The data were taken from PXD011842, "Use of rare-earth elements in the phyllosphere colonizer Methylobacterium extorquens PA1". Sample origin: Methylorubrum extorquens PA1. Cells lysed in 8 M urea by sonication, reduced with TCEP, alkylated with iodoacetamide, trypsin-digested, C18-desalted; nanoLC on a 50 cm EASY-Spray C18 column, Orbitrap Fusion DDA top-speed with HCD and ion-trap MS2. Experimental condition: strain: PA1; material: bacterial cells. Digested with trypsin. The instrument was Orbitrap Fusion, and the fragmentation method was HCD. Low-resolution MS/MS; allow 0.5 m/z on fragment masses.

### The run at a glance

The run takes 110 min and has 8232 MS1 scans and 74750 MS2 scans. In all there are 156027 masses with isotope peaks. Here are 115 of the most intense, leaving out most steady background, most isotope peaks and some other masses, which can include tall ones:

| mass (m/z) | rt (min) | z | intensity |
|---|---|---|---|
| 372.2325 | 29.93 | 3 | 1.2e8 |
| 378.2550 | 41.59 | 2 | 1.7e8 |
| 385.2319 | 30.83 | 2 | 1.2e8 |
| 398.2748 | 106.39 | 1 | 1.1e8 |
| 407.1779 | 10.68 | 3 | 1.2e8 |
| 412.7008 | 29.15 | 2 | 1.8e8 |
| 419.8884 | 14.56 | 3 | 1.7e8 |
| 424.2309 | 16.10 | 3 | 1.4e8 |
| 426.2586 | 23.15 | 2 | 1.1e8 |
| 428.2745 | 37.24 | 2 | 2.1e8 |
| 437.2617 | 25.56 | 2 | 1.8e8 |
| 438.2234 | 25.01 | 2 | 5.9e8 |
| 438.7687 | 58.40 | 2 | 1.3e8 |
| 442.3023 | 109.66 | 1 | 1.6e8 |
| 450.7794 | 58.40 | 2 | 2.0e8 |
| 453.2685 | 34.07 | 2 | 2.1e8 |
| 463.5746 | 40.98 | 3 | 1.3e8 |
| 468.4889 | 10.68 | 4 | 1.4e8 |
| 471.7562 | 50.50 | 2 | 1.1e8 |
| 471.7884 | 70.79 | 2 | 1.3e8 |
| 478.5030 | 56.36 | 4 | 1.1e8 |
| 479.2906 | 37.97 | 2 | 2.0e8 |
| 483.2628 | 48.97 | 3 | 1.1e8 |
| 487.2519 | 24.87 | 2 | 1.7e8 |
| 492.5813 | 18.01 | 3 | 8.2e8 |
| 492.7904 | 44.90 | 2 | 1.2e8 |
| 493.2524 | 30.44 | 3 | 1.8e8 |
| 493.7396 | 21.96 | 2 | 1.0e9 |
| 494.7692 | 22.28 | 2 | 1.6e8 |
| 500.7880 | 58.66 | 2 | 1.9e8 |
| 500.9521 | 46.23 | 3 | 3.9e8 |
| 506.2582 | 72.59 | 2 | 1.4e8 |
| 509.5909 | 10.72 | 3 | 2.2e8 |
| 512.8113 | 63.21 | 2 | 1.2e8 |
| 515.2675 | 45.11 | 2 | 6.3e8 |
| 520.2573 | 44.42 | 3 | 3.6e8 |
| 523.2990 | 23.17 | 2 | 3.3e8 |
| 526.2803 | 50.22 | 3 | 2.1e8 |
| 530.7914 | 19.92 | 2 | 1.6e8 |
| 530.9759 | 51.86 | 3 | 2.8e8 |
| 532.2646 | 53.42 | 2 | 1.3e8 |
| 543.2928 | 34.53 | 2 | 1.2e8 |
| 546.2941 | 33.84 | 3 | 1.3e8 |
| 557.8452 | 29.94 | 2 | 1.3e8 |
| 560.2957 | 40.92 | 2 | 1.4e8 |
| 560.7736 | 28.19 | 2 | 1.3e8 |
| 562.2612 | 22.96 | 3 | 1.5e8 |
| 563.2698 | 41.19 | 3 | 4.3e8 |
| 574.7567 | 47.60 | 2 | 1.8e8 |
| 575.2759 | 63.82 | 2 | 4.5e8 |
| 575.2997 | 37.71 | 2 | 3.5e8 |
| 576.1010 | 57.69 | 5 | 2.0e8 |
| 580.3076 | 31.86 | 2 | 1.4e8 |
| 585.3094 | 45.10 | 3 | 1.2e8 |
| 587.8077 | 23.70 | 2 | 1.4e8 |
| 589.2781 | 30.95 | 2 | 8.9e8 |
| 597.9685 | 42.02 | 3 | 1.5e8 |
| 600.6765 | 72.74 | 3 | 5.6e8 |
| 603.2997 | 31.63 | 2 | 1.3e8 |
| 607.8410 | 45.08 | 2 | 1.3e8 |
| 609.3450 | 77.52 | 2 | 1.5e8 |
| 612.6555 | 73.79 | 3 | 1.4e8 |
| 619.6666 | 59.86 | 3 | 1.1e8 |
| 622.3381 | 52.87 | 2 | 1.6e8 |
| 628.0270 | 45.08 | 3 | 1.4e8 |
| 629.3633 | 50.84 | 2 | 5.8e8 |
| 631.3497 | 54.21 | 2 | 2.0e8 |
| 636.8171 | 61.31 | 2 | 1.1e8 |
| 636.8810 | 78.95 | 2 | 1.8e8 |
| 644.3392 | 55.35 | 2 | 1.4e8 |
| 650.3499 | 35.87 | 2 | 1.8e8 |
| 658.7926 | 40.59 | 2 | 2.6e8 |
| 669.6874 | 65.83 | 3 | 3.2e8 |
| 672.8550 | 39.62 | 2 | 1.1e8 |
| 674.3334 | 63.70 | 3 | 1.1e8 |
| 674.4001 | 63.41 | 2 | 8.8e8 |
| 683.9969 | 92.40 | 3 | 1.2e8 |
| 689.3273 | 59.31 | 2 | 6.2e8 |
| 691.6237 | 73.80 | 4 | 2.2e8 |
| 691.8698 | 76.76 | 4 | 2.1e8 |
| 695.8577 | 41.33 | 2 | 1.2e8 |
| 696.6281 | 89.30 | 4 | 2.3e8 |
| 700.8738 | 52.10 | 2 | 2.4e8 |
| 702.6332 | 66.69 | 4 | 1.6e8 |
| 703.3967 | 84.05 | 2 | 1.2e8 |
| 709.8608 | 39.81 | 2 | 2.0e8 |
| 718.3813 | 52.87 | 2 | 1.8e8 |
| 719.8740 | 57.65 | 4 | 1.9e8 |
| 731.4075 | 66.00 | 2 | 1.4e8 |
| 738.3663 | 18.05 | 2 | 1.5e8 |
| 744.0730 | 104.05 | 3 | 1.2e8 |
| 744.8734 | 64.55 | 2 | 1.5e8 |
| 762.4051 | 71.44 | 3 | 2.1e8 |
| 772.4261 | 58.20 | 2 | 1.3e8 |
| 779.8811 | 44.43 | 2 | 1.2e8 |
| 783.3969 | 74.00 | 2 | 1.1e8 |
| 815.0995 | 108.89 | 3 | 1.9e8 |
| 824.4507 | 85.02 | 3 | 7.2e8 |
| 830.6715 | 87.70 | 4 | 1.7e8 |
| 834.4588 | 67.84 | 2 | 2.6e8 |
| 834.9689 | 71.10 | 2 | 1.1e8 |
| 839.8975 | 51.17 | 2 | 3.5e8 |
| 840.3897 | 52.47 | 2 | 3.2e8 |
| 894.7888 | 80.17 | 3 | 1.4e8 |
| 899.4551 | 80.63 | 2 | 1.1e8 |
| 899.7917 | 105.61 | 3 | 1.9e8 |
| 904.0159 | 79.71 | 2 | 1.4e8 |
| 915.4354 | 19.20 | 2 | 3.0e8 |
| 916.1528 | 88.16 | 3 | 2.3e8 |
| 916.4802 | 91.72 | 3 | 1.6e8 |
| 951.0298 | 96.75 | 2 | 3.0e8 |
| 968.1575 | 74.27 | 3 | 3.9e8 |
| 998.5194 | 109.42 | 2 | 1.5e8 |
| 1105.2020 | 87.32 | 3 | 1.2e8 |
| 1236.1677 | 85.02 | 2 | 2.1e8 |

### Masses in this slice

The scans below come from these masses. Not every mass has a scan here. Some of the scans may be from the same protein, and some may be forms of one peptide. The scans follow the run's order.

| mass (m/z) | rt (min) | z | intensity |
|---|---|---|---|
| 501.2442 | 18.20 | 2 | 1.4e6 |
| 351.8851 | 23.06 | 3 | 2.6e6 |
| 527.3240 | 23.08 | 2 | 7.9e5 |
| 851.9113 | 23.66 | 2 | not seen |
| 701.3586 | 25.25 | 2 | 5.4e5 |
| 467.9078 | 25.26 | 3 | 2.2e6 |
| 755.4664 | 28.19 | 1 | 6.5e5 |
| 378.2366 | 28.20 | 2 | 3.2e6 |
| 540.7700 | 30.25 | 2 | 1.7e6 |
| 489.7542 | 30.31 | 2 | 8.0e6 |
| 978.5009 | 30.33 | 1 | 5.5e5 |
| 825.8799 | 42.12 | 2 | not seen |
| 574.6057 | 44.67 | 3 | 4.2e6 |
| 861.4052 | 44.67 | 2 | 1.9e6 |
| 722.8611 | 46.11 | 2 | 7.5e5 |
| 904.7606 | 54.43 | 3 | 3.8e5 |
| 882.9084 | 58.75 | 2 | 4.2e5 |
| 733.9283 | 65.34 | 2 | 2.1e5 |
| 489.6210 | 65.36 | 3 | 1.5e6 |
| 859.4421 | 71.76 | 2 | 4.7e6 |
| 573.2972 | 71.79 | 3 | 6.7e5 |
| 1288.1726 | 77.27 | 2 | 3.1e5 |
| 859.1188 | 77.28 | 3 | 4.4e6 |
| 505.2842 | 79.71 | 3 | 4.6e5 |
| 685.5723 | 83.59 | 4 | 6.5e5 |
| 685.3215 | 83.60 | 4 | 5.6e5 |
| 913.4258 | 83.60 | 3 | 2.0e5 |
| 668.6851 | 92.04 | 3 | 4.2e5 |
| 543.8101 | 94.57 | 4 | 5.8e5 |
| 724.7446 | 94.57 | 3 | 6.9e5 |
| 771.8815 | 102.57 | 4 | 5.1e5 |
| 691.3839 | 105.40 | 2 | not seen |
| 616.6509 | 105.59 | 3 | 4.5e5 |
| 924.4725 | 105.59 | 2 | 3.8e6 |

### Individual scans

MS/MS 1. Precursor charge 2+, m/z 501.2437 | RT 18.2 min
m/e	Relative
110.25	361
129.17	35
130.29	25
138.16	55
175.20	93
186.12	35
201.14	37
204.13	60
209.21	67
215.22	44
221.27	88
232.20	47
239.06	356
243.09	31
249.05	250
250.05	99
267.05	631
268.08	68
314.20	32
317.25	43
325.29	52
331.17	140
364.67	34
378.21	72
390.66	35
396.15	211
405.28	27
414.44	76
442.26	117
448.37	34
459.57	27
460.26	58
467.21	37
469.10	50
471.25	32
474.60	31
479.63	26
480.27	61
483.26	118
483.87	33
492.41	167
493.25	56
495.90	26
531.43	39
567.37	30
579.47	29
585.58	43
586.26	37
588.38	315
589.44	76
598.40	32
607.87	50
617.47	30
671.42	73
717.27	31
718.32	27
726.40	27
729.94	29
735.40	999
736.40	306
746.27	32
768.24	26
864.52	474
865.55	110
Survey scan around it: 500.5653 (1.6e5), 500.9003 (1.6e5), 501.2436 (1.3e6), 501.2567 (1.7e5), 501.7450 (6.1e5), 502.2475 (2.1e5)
What it could be: {"HEFGAEVGR": "99%"}
From: Chaperone protein HtpG (htpG, A9W1H7, Methylorubrum extorquens)
What each peak is:
ion	m/z
y1	175.20
y2	232.20
y3	331.17
y4	460.26
y5	531.43
y6	588.38
y7	735.40
y8	864.52
b2	267.05
b4	471.25
b6	671.42
y2-NH3	215.22
y4-H2O	442.26
b2-H2O	249.05
b3-H2O	396.15
a2	239.06
p-H2O++	492.41
y6 isotope	589.44
y7 isotope	736.40
y8 isotope	865.55

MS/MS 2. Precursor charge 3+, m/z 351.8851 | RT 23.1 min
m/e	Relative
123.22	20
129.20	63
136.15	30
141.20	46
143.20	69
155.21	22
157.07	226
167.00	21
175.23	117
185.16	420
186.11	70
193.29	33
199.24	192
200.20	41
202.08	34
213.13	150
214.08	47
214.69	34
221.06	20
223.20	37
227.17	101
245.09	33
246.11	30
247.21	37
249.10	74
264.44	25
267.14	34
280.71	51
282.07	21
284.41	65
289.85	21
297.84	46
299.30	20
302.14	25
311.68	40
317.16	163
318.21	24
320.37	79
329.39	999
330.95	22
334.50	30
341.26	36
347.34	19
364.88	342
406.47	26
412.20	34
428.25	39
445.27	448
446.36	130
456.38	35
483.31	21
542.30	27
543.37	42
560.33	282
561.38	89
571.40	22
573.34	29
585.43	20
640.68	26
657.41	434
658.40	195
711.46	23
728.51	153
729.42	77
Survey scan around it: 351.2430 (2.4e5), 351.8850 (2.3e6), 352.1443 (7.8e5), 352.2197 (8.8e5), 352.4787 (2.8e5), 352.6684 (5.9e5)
What it could be: {"VLIAPDKAAR": "99%"}
From: Chaperone protein HtpG (htpG, A9W1H7, Methylorubrum extorquens)
What each peak is:
ion	m/z
y1	175.23
y3	317.16
y4	445.27
y5	560.33
y5++	280.71
y6	657.41
y6++	329.39
y7	728.51
y7++	364.88
b2	213.13
b4++	199.24
y1-H2O	157.07
y4-NH3	428.25
a2	185.16
y4 isotope	446.36
y5 isotope	561.38
y6 isotope	658.40
y7 isotope	729.42

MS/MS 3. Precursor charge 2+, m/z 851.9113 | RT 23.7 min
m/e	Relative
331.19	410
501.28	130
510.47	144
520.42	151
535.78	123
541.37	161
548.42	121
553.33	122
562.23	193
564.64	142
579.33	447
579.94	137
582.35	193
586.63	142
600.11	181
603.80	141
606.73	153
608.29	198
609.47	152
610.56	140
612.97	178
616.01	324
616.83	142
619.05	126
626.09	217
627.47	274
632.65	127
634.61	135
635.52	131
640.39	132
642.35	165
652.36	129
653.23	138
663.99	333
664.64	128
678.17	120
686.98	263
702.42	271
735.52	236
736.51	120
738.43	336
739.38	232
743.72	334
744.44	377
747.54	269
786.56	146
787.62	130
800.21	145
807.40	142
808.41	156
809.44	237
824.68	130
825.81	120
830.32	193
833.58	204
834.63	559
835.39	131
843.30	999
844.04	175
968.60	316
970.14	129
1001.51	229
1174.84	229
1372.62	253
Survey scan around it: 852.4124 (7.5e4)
Against scan 1, the neutral mass is about 701.34 Da heavier. The peaks in common include that scan's y3 and y7. Moved by the same mass: that scan's b2 to 968.60 (b8 here), b6 to 1372.62 (b12 here).
What it could be: {"SETVERHEFGAEVGR": "98%"}
From: Chaperone protein HtpG (htpG, A9W1H7, Methylorubrum extorquens)
What each peak is:
ion	m/z
y3	331.19
y7	735.52
y9	1001.51
y9++	501.28
y10++	579.33
y13++	743.72
y14++	808.41
b6	702.42
b8	968.60
b12	1372.62
p-H2O++	843.30
y7 isotope	736.51

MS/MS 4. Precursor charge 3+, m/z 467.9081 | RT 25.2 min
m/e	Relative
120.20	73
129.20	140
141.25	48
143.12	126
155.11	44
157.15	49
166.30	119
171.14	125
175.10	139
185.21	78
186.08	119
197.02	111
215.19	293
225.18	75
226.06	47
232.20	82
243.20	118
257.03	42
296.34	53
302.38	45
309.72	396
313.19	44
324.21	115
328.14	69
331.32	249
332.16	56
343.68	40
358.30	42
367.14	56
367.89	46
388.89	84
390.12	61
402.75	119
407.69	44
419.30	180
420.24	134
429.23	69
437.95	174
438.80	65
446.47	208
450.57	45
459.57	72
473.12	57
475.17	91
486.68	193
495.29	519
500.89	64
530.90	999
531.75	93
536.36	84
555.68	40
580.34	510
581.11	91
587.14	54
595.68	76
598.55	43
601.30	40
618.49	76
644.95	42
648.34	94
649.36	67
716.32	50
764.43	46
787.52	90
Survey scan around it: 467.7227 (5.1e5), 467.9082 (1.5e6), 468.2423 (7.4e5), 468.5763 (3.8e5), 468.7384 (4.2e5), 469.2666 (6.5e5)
What it could be: {"ELVANAADATDRR": "99%"}
From: Chaperone protein HtpG (htpG, A9W1H7, Methylorubrum extorquens)
What each peak is:
ion	m/z
y1	175.10
y2	331.32
y2++	166.30
y3	446.47
y5	618.49
y5++	309.72
y7++	402.75
y9++	495.29
y10++	530.90
y11++	580.34
b2	243.20
b6	598.55
b11++	536.36
b2-H2O	225.18
b3-H2O	324.21
a2	215.19

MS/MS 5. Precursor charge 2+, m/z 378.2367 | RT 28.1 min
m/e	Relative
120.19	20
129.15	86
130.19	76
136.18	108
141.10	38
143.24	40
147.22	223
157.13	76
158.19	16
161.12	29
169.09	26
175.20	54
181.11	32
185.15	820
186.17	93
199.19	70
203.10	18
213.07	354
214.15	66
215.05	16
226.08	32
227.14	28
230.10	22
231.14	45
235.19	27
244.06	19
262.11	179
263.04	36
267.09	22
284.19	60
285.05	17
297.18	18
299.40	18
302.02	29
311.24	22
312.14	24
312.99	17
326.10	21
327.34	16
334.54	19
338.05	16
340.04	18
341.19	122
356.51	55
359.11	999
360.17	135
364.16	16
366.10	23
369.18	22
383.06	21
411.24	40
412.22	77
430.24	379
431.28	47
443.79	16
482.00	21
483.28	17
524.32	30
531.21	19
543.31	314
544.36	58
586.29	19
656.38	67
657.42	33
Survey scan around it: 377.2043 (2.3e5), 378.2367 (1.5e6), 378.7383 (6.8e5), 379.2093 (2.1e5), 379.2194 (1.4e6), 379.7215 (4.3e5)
Compared with scan 2, this peptide measures about 298.17 Da lighter. The peaks in common include that scan's b2. Shifted by that mass: that scan's y4 to 147.22 (y1 here), y5 to 262.11 (y2 here), y6 to 359.11 (y3 here), y7 to 430.24 (y4 here).
What it could be: {"VLIAPDK": "99%"}
From: Chaperone protein HtpG (htpG, A9W1H7, Methylorubrum extorquens)
What each peak is:
ion	m/z
y1	147.22
y2	262.11
y3	359.11
y4	430.24
y5	543.31
y6	656.38
b2	213.07
y1-H2O	129.15
y3-H2O	341.19
y4-H2O	412.22
a2	185.15
y3 isotope	360.17
y4 isotope	431.28
y5 isotope	544.36
y6 isotope	657.42

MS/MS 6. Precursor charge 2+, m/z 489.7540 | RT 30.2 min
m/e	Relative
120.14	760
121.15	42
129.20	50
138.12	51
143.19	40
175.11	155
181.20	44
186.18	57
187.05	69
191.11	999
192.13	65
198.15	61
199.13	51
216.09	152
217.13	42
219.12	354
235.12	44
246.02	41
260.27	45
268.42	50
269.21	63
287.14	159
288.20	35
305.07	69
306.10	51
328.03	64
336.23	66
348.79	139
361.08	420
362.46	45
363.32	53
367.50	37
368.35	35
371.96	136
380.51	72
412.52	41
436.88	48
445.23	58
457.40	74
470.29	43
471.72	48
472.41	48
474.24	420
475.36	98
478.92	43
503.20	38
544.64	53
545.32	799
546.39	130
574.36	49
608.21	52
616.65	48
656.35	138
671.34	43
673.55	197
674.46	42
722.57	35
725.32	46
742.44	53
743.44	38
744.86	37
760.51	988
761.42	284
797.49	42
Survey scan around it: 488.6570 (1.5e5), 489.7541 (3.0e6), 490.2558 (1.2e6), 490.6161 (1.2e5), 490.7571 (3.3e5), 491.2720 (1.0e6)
What it could be: {"AFSQALGER": "99%"}
From: Chaperone protein HtpG (htpG, A9W1H7, Methylorubrum extorquens)
What each peak is:
ion	m/z
y1	175.11
y3	361.08
y4	474.24
y5	545.32
y6	673.55
y7	760.51
b2	219.12
y2-NH3	287.14
y6-NH3	656.35
y7-H2O	742.44
y7-H2O++	371.96
a2	191.11
Imm-F	120.14
y4 isotope	475.36
y5 isotope	546.39
y6 isotope	674.46
y7 isotope	761.42

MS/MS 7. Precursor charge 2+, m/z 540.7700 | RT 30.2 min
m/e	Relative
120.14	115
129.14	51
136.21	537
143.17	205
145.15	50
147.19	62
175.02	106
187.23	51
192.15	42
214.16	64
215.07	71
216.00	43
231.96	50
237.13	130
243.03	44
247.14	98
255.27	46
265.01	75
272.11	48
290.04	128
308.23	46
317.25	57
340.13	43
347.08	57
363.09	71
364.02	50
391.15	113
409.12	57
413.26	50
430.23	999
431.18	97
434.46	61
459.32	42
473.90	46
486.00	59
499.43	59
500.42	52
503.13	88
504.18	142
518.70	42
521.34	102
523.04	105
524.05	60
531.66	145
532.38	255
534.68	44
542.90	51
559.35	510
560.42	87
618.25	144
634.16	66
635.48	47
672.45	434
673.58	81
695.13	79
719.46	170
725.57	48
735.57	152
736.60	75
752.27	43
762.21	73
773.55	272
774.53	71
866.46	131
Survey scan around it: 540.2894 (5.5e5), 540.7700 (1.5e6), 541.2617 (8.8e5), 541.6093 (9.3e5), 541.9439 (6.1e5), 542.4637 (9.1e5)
What it could be: {"GSYTLEPASR": "99%"}
From: Chaperone protein HtpG (htpG, A9W1H7, Methylorubrum extorquens)
What each peak is:
ion	m/z
y1	175.02
y4	430.23
y5	559.35
y6	672.45
y7	773.55
b2	145.15
b3	308.23
b4	409.12
y4-NH3	413.26
b3-H2O	290.04
b4-H2O	391.15
b5-H2O	504.18
p-H2O++	531.66
Imm-Y	136.21
y4 isotope	431.18
y5 isotope	560.42
y6 isotope	673.58
y7 isotope	774.53

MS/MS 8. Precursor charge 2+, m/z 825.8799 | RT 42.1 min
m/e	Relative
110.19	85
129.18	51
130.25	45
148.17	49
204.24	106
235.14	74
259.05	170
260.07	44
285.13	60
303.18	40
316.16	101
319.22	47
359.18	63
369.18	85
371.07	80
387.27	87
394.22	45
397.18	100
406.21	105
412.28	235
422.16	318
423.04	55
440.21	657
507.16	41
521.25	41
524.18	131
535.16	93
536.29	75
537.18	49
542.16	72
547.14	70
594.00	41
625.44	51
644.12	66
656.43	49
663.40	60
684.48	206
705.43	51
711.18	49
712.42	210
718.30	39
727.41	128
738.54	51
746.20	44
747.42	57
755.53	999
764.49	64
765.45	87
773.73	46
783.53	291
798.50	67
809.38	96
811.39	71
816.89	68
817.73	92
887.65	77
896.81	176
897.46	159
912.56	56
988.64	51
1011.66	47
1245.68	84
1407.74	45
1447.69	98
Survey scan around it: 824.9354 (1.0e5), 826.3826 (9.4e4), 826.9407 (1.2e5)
What it could be: {"RAGSEEAWTWASDGK": "99%"}
From: Chaperone protein HtpG (htpG, A9W1H7, Methylorubrum extorquens)
What each peak is:
ion	m/z
y2	204.24
y3	319.22
y4	406.21
y6	663.40
y7	764.49
y13++	712.42
b3	285.13
b8	887.65
b9	988.64
b11	1245.68
b13	1447.69
y7-NH3	747.42
p-H2O++	816.89

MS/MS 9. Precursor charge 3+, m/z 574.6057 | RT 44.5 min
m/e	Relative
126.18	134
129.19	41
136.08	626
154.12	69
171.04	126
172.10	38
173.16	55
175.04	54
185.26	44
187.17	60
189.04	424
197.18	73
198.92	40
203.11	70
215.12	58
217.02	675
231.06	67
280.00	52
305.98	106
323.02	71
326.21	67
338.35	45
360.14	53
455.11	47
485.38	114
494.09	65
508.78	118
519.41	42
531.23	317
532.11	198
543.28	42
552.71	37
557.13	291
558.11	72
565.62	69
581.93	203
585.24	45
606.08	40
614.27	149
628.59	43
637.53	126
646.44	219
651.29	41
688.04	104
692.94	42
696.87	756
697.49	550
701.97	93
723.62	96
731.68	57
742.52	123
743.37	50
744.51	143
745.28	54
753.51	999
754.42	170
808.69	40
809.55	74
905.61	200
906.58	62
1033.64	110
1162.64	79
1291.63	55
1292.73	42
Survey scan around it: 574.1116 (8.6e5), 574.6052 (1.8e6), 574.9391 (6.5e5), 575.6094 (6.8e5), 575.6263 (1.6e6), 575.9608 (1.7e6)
What it could be: {"SEITEEQYKEFYR": "99%"}
From: Chaperone protein HtpG (htpG, A9W1H7, Methylorubrum extorquens)
What each peak is:
ion	m/z
y2	338.35
y3	485.38
y4	614.27
y5	742.52
y6	905.61
y7	1033.64
y8	1162.64
y8++	581.93
y9	1291.63
y9++	646.44
y10++	696.87
y11++	753.51
b2	217.02
b11++	692.94
y9-H2O++	637.53
y10-H2O++	688.04
y11-H2O++	744.51
Imm-Y	136.08
y5 isotope	743.37
y6 isotope	906.58
y9 isotope	1292.73

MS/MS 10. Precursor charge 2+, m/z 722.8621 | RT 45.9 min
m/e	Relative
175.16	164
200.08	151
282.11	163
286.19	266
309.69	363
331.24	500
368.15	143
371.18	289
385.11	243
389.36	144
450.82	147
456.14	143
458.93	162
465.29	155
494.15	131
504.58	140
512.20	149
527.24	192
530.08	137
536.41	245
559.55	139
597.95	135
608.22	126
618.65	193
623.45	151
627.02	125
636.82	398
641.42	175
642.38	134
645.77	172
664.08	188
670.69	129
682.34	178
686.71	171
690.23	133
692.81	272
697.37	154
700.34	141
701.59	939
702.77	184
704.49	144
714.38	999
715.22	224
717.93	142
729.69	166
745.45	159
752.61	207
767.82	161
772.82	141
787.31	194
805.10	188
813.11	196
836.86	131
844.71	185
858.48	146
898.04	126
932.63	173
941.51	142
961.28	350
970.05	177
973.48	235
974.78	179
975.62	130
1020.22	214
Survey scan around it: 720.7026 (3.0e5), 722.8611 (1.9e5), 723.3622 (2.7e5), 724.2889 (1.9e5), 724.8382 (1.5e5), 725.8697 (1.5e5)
Compared with scan 4, this peptide measures about 43.01 Da heavier. Recurring here: that scan's y1 and y2. Shifted by that mass: scan 4's b2 to 286.19, b6 to 641.42.
What it could be: {"(+43.01)-ELVANAADATDRR": "90%"}
From: Chaperone protein HtpG (htpG, A9W1H7, Methylorubrum extorquens)
What each peak is:
ion	m/z
y1	175.16
y2	331.24
y12++	636.82
b2	286.19
b3	385.11
b4	456.14
b6	641.42

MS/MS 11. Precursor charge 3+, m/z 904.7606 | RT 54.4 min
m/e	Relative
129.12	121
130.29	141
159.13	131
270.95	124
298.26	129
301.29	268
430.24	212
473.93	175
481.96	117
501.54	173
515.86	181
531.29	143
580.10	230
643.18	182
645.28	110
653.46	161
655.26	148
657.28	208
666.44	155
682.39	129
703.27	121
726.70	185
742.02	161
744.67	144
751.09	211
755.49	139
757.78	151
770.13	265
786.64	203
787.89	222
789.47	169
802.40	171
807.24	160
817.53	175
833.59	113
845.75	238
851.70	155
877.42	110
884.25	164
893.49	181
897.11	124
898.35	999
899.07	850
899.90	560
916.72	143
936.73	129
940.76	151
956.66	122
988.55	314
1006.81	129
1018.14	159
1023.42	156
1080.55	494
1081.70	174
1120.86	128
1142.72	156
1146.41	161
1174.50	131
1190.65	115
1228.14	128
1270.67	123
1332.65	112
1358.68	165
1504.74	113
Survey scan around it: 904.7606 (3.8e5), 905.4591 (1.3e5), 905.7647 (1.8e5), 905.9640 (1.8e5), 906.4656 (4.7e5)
What it could be: {"RAGSEEAWTWASDGKGSYTLEPASR": "90%"}
From: Chaperone protein HtpG (htpG, A9W1H7, Methylorubrum extorquens)
What each peak is:
ion	m/z
y4	430.24
y8	936.73
y9	1023.42
y10	1080.55
y15++	770.13
y18++	1006.81
b9	988.55
b10	1174.50
b12	1332.65
b14	1504.74
b16++	845.75
y7-H2O	755.49
a1	129.12
b22++ or y11-H2O	1190.65
p-H2O+++	899.07
Imm-W	159.13
y10 isotope	1081.70

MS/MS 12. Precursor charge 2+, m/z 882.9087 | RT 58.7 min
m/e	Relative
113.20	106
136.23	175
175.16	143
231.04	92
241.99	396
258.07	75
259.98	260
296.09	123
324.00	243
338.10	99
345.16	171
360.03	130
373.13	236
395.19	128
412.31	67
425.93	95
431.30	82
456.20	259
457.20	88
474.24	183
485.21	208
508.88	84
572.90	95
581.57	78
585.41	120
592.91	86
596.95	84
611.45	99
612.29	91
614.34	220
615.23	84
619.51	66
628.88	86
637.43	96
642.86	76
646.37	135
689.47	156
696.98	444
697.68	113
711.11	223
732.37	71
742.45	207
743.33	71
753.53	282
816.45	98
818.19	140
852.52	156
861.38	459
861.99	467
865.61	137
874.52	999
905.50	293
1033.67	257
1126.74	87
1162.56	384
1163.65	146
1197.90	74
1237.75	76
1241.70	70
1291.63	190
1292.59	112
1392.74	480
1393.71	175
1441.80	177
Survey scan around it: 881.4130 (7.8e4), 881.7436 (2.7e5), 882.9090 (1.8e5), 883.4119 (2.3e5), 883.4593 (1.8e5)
Compared with scan 9, the neutral mass is about 43.01 Da heavier. The peaks in common include scan 9's y5, y6, y7, y8, y9, y9++, y10++ and y11++. Moved by the same mass: scan 9's b2 to 259.98.
What it could be: {"(+43.01)-SEITEEQYKEFYR": "90%"}
From: Chaperone protein HtpG (htpG, A9W1H7, Methylorubrum extorquens)
What each peak is:
ion	m/z
y1	175.16
y2	338.10
y3	485.21
y4	614.34
y5	742.45
y6	905.50
y7	1033.67
y8	1162.56
y9	1291.63
y9++	646.37
y10	1392.74
y10++	696.98
y11++	753.53
y12++	818.19
b2	259.98
b3	373.13
b4	474.24
b6	732.37
y9-H2O++	637.43
b2-H2O	241.99
b4-H2O	456.20
b5-H2O	585.41
a3	345.16
Imm-Y	136.23
b4-H2O isotope	457.20
y4 isotope	615.23
y5 isotope	743.33
y8 isotope	1163.65
y9 isotope	1292.59
y10 isotope	1393.71

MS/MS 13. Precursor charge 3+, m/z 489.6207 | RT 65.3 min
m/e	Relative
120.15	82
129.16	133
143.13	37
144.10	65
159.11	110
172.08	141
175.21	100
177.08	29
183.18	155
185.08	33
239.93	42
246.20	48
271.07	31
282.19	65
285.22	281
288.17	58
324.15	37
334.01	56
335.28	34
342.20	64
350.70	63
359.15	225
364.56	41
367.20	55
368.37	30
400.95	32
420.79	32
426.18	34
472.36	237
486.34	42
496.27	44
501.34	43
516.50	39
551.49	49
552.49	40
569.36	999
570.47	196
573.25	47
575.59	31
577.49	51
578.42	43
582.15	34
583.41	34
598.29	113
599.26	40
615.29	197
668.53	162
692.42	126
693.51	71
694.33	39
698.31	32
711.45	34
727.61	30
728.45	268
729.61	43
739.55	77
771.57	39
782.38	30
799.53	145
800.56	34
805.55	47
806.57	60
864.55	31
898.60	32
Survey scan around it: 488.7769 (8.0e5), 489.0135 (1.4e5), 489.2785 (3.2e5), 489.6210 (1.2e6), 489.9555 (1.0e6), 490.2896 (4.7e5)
What it could be: {"KWADNIAVPIAIR": "99%"}
From: Chaperone protein HtpG (htpG, A9W1H7, Methylorubrum extorquens)
What each peak is:
ion	m/z
y1	175.21
y2	288.17
y3	359.15
y4	472.36
y5	569.36
y5++	285.22
y6	668.53
y7	739.55
b4	501.34
b5	615.29
b6	728.45
b7	799.53
b8	898.60
b5-NH3	598.29
Imm-W	159.11
y5 isotope	570.47
b5-NH3 isotope	599.26
b6 isotope	729.61
b7 isotope	800.56

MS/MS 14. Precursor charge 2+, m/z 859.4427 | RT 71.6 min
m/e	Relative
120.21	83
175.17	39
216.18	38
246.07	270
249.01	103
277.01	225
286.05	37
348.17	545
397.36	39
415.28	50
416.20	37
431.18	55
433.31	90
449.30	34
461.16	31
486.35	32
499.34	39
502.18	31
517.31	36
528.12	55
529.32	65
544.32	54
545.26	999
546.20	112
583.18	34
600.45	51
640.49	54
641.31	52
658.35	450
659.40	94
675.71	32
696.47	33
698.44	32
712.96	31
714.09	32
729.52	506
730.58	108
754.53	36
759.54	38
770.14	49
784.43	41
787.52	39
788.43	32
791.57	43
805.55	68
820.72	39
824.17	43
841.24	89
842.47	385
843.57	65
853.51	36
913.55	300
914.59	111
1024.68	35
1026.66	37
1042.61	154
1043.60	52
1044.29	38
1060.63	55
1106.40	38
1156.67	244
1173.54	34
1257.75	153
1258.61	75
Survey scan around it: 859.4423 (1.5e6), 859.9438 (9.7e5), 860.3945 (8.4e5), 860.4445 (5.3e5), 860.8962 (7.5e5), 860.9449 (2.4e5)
What it could be: {"FEALTNEALALPSDAR": "99%"}
From: Chaperone protein HtpG (htpG, A9W1H7, Methylorubrum extorquens)
What each peak is:
ion	m/z
y1	175.17
y2	246.07
y5	545.26
y6	658.35
y7	729.52
y8	842.47
y9	913.55
y10	1042.61
y11	1156.67
y12	1257.75
b2	277.01
b3	348.17
b4	461.16
b7	805.55
b10	1060.63
b11	1173.54
y4-NH3	431.18
b5-H2O	544.32
b7-H2O	787.52
a4	433.31
y5 isotope	546.20
y7 isotope	730.58
y8 isotope	843.57
y9 isotope	914.59
y12 isotope	1258.61

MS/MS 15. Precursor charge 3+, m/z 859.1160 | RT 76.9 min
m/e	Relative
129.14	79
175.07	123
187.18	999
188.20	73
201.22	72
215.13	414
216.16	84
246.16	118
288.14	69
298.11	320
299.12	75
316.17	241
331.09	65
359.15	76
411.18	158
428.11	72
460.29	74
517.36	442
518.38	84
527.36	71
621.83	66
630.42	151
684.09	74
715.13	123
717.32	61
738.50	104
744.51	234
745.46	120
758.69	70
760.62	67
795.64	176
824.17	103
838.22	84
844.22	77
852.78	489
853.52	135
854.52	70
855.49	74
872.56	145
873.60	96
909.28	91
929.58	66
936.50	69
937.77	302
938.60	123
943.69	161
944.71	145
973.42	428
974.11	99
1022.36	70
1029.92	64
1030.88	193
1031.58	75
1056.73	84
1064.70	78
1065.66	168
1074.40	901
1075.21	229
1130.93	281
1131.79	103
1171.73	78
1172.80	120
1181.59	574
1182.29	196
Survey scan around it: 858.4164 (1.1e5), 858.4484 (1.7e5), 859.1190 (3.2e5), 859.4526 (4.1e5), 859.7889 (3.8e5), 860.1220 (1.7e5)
What it could be: {"TLTISDAGIGMSKEDLAQNLGTIAR": "99%"}
From: Chaperone protein HtpG (htpG, A9W1H7, Methylorubrum extorquens)
What each peak is:
ion	m/z
y1	175.07
y2	246.16
y3	359.15
y4	460.29
y5	517.36
y6	630.42
y7	744.51
y9	943.69
y10	1056.73
y11	1171.73
y13++	715.13
y14++	758.69
y15++	824.17
y17++	909.28
y18++	937.77
y20++	1030.88
y21++	1074.40
y22++	1130.93
y23++	1181.59
b2	215.13
b10	929.58
b15++	760.62
a2	187.18
y16++ or b17++	852.78
y8 or b9	872.56
b19++ or y19++	973.42
p-H2O+++	853.52
y5 isotope	518.38
y7 isotope	745.46

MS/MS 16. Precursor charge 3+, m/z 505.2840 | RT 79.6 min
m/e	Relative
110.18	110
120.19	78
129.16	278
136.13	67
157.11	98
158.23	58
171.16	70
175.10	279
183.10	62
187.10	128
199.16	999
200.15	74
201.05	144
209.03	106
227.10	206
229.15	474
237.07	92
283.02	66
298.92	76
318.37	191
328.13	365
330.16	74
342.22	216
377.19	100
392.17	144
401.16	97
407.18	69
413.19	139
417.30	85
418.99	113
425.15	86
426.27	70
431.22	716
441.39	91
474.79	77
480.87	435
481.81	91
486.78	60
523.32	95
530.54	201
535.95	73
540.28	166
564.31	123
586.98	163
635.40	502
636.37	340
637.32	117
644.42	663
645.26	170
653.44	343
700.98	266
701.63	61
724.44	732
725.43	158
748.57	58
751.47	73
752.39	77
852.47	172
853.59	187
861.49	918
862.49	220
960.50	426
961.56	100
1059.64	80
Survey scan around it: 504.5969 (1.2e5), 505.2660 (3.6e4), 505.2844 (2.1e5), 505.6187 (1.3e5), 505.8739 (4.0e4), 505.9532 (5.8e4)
What it could be: {"LLDLVVHALYSDR": "99%"}
From: Chaperone protein HtpG (htpG, A9W1H7, Methylorubrum extorquens)
What each peak is:
ion	m/z
y1	175.10
y3	377.19
y4	540.28
y6	724.44
y8	960.50
y8++	480.87
y9	1059.64
y9++	530.54
y10++	586.98
y11++	644.42
y12++	700.98
b2	227.10
b3	342.22
y1-H2O	157.11
y4-NH3	523.32
a2	199.16
y7++ or b8++	431.22
y5 or b6	653.44
b8 or y7	861.49
Imm-H	110.18
Imm-Y	136.13
y6 isotope	725.43
y8 isotope	961.56

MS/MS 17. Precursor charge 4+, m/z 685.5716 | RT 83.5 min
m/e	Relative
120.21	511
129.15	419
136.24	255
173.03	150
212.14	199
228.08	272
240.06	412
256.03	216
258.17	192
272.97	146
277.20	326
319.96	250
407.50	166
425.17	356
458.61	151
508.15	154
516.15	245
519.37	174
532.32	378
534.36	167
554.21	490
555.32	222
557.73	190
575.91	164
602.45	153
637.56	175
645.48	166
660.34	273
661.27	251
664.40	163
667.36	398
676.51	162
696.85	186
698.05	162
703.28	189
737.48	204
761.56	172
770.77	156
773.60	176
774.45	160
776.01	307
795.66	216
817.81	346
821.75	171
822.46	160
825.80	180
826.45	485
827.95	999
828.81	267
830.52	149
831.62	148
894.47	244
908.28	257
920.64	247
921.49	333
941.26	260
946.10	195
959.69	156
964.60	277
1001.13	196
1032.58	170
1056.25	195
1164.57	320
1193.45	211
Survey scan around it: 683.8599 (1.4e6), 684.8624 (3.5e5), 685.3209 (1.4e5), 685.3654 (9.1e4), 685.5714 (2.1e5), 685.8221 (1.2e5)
What it could be: {"EQPGTDIVLHMKEDADEYLESYR isolated at M+1": "99%"}
From: Chaperone protein HtpG (htpG, A9W1H7, Methylorubrum extorquens)
What each peak is:
ion	m/z
y3	425.17
y4	554.21
y5	667.36
y6	830.52
y17++	1056.25
y21+++	827.95
b2	258.17
b14+++	532.32
b2-H2O	240.06
b8-H2O	822.46
b11-H2O++	602.45
b17-H2O++	946.10
Imm-Y	136.24
y4 isotope	555.32

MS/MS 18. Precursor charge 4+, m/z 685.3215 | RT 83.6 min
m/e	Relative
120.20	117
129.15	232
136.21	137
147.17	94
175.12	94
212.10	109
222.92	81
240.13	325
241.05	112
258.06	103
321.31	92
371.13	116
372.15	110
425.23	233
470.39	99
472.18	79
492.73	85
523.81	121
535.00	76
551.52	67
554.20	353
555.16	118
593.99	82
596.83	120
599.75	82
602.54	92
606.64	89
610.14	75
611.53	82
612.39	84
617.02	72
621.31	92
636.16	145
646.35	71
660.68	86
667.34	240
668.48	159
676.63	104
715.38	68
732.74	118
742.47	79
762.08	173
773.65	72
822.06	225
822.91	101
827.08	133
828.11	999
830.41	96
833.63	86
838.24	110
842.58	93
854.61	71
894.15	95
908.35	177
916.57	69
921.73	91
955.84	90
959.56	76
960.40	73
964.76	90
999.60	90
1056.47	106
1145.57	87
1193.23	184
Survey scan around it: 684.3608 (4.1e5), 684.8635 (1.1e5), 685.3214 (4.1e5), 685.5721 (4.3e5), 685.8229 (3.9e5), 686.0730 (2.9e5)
What it could be: {"EQPGTDIVLHMKEDADEYLESYR": "99%"}
From: Chaperone protein HtpG (htpG, A9W1H7, Methylorubrum extorquens)
What each peak is:
ion	m/z
y1	175.12
y3	425.23
y4	554.20
y5	667.34
y6	830.41
y7	959.56
y9	1145.57
y16++	999.60
y21+++	828.11
b2	258.06
b11++	611.53
b2-H2O	240.13
b6-H2O	610.14
b11-H2O++	602.54
y8-H2O or y17++	1056.47
Imm-Y	136.21
y4 isotope	555.16

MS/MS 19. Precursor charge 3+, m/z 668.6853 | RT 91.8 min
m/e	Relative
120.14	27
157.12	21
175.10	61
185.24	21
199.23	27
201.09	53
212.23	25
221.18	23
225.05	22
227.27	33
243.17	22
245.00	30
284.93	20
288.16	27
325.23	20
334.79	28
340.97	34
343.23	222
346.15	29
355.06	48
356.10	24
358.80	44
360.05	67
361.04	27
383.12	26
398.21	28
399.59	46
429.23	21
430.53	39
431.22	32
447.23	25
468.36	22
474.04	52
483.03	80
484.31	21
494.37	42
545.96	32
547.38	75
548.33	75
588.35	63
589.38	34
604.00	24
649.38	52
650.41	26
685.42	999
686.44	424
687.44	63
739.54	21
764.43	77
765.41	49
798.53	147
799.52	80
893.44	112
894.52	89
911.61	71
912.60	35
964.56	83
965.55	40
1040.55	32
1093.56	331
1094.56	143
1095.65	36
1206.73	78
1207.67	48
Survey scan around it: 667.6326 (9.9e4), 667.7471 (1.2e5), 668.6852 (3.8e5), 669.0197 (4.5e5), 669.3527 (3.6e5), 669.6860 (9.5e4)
What it could be: {"RMFITDEAELLPNWLR": "99%"}
From: Chaperone protein HtpG (htpG, A9W1H7, Methylorubrum extorquens)
What each peak is:
ion	m/z
y1	175.10
y4	588.35
y5	685.42
y5++	343.23
y6	798.53
y7	911.61
y8	1040.55
b5	649.38
b5++	325.23
b6	764.43
b7	893.44
b8	964.56
b8++	483.03
b9	1093.56
b10	1206.73
b10++	604.00
y1-H2O	157.12
Imm-F	120.14
b5 isotope	650.41
y5 isotope	686.44
b6 isotope	765.41
y6 isotope	799.52
y7 isotope	912.60
b8 isotope	965.55
b9 isotope	1094.56
b10 isotope	1207.67

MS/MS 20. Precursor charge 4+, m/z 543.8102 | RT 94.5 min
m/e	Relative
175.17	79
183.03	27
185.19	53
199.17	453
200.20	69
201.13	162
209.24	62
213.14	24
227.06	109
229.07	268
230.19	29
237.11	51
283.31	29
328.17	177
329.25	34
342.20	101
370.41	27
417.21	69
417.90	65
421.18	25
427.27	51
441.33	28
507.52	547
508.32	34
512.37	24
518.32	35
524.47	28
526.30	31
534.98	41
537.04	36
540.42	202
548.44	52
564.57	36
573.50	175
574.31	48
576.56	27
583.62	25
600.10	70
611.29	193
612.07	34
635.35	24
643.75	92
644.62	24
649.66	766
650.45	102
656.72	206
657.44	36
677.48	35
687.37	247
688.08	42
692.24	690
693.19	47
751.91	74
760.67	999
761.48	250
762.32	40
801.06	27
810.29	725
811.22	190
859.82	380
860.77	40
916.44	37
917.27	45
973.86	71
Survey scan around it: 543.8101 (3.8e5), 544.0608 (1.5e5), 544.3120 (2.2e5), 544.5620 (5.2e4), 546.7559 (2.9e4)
Compared with scan 16, the neutral mass is about 658.38 Da heavier. Shared peaks include scan 16's b2, b3 and y1. Moved by the same mass, divided by the ion's charge: that scan's y8++ to 810.29 (y13++ here), y9++ to 859.82 (y14++ here).
What it could be: {"LLDLVVHALYSDREIFLR": "99%"}
From: Chaperone protein HtpG (htpG, A9W1H7, Methylorubrum extorquens)
What each peak is:
ion	m/z
y1	175.17
y4	548.44
y5	677.48
y10++	656.72
y11++	692.24
y12++	760.67
y12+++	507.52
y13++	810.29
y13+++	540.42
y14++	859.82
y14+++	573.50
y15+++	611.29
y16+++	649.66
y17+++	687.37
b2	227.06
b3	342.20
a2	199.17

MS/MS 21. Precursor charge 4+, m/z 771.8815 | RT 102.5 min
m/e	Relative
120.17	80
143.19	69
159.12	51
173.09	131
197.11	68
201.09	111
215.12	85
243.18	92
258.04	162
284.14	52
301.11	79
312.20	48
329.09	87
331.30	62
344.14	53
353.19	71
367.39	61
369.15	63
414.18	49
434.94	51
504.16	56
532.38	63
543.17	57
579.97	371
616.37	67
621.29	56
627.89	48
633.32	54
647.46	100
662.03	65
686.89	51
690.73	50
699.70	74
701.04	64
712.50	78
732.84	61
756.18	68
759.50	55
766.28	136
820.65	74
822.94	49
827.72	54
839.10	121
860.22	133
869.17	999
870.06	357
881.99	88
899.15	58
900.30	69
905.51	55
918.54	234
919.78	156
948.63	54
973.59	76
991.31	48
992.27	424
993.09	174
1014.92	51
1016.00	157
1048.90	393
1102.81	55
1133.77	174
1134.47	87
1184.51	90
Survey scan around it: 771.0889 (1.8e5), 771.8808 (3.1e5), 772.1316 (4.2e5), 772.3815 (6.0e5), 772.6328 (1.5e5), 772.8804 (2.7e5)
What it could be: {"AEGALEFTGLLFVPSMKPFMPMEDDRR": "99%"}
From: Chaperone protein HtpG (htpG, A9W1H7, Methylorubrum extorquens)
What each peak is:
ion	m/z
y2	331.30
y10++	647.46
y13++	820.65
y14++	869.17
y14+++	579.97
y16++	992.27
y17++	1048.90
y19++	1133.77
y20++	1184.51
y21+++	839.10
y22+++	881.99
b2	201.09
b3	258.04
b4	329.09
y7-H2O	900.30
a2	173.09
y14-H2O++ or y14-NH3++	860.22
y15++ or y7	918.54
Imm-F	120.17

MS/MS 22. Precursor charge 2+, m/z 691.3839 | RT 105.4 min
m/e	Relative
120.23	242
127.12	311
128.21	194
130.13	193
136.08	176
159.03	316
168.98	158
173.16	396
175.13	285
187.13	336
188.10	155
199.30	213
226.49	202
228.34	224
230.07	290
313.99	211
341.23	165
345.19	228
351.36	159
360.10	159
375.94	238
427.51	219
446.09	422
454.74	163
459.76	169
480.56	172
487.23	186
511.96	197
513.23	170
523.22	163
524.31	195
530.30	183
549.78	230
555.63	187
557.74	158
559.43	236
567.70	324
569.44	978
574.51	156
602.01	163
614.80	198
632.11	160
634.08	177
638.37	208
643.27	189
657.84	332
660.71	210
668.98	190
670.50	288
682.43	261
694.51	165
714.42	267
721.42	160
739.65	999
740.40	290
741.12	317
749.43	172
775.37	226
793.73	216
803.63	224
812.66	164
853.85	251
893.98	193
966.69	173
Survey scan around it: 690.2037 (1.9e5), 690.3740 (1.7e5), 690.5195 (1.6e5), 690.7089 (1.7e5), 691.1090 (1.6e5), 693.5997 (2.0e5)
Relative to scan 13, this peptide measures about 85.09 Da lighter. Recurring here: scan 13's y1, y5 and y7. Shifted by that mass: that scan's b5 to 530.30 (b4 here), b6 to 643.27 (b5 here), b7 to 714.42 (b6 here).
What it could be: {"(+43.01)-WADNIAVPIAIR": "90%"}
From: Chaperone protein HtpG (htpG, A9W1H7, Methylorubrum extorquens)
What each peak is:
ion	m/z
y1	175.13
y5	569.44
y7	739.65
y9	966.69
b1	230.07
b4	530.30
b5	643.27
b6	714.42
y3-H2O	341.23
b4-NH3	513.23
p-H2O++	682.43
Imm-W	159.03

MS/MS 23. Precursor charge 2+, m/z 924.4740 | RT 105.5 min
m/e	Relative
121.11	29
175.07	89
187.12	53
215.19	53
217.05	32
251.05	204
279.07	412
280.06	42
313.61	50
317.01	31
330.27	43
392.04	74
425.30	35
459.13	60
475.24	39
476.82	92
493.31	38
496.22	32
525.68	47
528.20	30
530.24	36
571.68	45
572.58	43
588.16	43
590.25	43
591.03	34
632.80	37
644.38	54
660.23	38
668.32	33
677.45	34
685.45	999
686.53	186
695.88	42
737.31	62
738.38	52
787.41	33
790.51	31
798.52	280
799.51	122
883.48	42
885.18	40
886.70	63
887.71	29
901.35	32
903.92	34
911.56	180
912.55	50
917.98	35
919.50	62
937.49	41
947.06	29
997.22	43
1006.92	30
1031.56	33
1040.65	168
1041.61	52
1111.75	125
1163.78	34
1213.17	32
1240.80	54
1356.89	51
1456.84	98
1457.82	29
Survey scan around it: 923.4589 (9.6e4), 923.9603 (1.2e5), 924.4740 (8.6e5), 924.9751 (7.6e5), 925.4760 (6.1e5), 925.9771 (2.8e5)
Relative to scan 19, the neutral mass is about 156.10 Da lighter. Recurring here: that scan's y1, y5, y6, y7 and y8. Shifted by that mass: that scan's b5 to 493.31 (b4 here), b7 to 737.31 (b6 here), b9 to 937.49 (b8 here).
What it could be: {"MFITDEAELLPNWLR": "99%"}
From: Chaperone protein HtpG (htpG, A9W1H7, Methylorubrum extorquens)
What each peak is:
ion	m/z
y1	175.07
y5	685.45
y6	798.52
y7	911.56
y8	1040.65
y9	1111.75
y10	1240.80
y12	1456.84
b2	279.07
b4	493.31
b6	737.31
b8	937.49
b10	1163.78
y5-NH3	668.32
b4-H2O	475.24
b5-H2O	590.25
b7-H2O	790.51
b8-H2O	919.50
a2	251.05
y5 isotope	686.53
y6 isotope	799.51
y7 isotope	912.55
y8 isotope	1041.61
y12 isotope	1457.82

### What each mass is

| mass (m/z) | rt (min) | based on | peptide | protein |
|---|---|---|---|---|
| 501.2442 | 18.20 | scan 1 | HEFGAEVGR | htpG |
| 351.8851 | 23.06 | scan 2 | VLIAPDKAAR | htpG |
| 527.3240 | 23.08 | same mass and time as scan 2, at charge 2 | VLIAPDKAAR | htpG |
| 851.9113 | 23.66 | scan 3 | SETVERHEFGAEVGR | htpG |
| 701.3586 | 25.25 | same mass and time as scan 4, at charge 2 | ELVANAADATDRR | htpG |
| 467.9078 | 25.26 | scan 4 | ELVANAADATDRR | htpG |
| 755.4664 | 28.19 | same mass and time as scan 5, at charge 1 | VLIAPDK | htpG |
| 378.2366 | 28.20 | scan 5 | VLIAPDK | htpG |
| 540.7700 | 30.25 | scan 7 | GSYTLEPASR | htpG |
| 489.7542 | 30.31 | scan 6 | AFSQALGER | htpG |
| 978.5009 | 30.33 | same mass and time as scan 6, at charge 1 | AFSQALGER | htpG |
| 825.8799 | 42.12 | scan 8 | RAGSEEAWTWASDGK | htpG |
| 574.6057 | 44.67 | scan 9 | SEITEEQYKEFYR | htpG |
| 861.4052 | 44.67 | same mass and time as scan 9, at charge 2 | SEITEEQYKEFYR | htpG |
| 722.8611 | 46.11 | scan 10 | (+43.01)-ELVANAADATDRR | htpG |
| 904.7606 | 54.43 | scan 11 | RAGSEEAWTWASDGKGSYTLEPASR | htpG |
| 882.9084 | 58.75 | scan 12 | (+43.01)-SEITEEQYKEFYR | htpG |
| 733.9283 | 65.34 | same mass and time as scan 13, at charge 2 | KWADNIAVPIAIR | htpG |
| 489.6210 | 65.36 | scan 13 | KWADNIAVPIAIR | htpG |
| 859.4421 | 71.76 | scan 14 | FEALTNEALALPSDAR | htpG |
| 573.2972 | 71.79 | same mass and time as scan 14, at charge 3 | FEALTNEALALPSDAR | htpG |
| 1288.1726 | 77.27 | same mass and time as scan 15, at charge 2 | TLTISDAGIGMSKEDLAQNLGTIAR | htpG |
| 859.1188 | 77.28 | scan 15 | TLTISDAGIGMSKEDLAQNLGTIAR | htpG |
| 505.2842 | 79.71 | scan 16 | LLDLVVHALYSDR | htpG |
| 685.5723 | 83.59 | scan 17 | EQPGTDIVLHMKEDADEYLESYR isolated at M+1 | htpG |
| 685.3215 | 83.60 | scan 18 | EQPGTDIVLHMKEDADEYLESYR | htpG |
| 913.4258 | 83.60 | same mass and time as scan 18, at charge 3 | EQPGTDIVLHMKEDADEYLESYR | htpG |
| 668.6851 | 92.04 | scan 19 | RMFITDEAELLPNWLR | htpG |
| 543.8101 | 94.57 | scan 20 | LLDLVVHALYSDREIFLR | htpG |
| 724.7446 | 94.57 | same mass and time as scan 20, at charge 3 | LLDLVVHALYSDREIFLR | htpG |
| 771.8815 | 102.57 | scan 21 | AEGALEFTGLLFVPSMKPFMPMEDDRR | htpG |
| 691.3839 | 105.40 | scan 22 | (+43.01)-WADNIAVPIAIR | htpG |
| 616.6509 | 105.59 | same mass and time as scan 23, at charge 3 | MFITDEAELLPNWLR | htpG |
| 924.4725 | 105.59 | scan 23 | MFITDEAELLPNWLR | htpG |

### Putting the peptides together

- Scans 1, 2, 3, 4, 5, 6, 7, 8, 9, 10, 11, 12, 13, 14, 15, 16, 17, 18, 19, 20, 21, 22 and 23: 20 peptides of Chaperone protein HtpG (htpG, A9W1H7, Methylorubrum extorquens). These scans cover residues 2-47, 49-99, 104-112, 148-195, 202-214, 235-247, 264-290 and 299-314 of its 626 residues.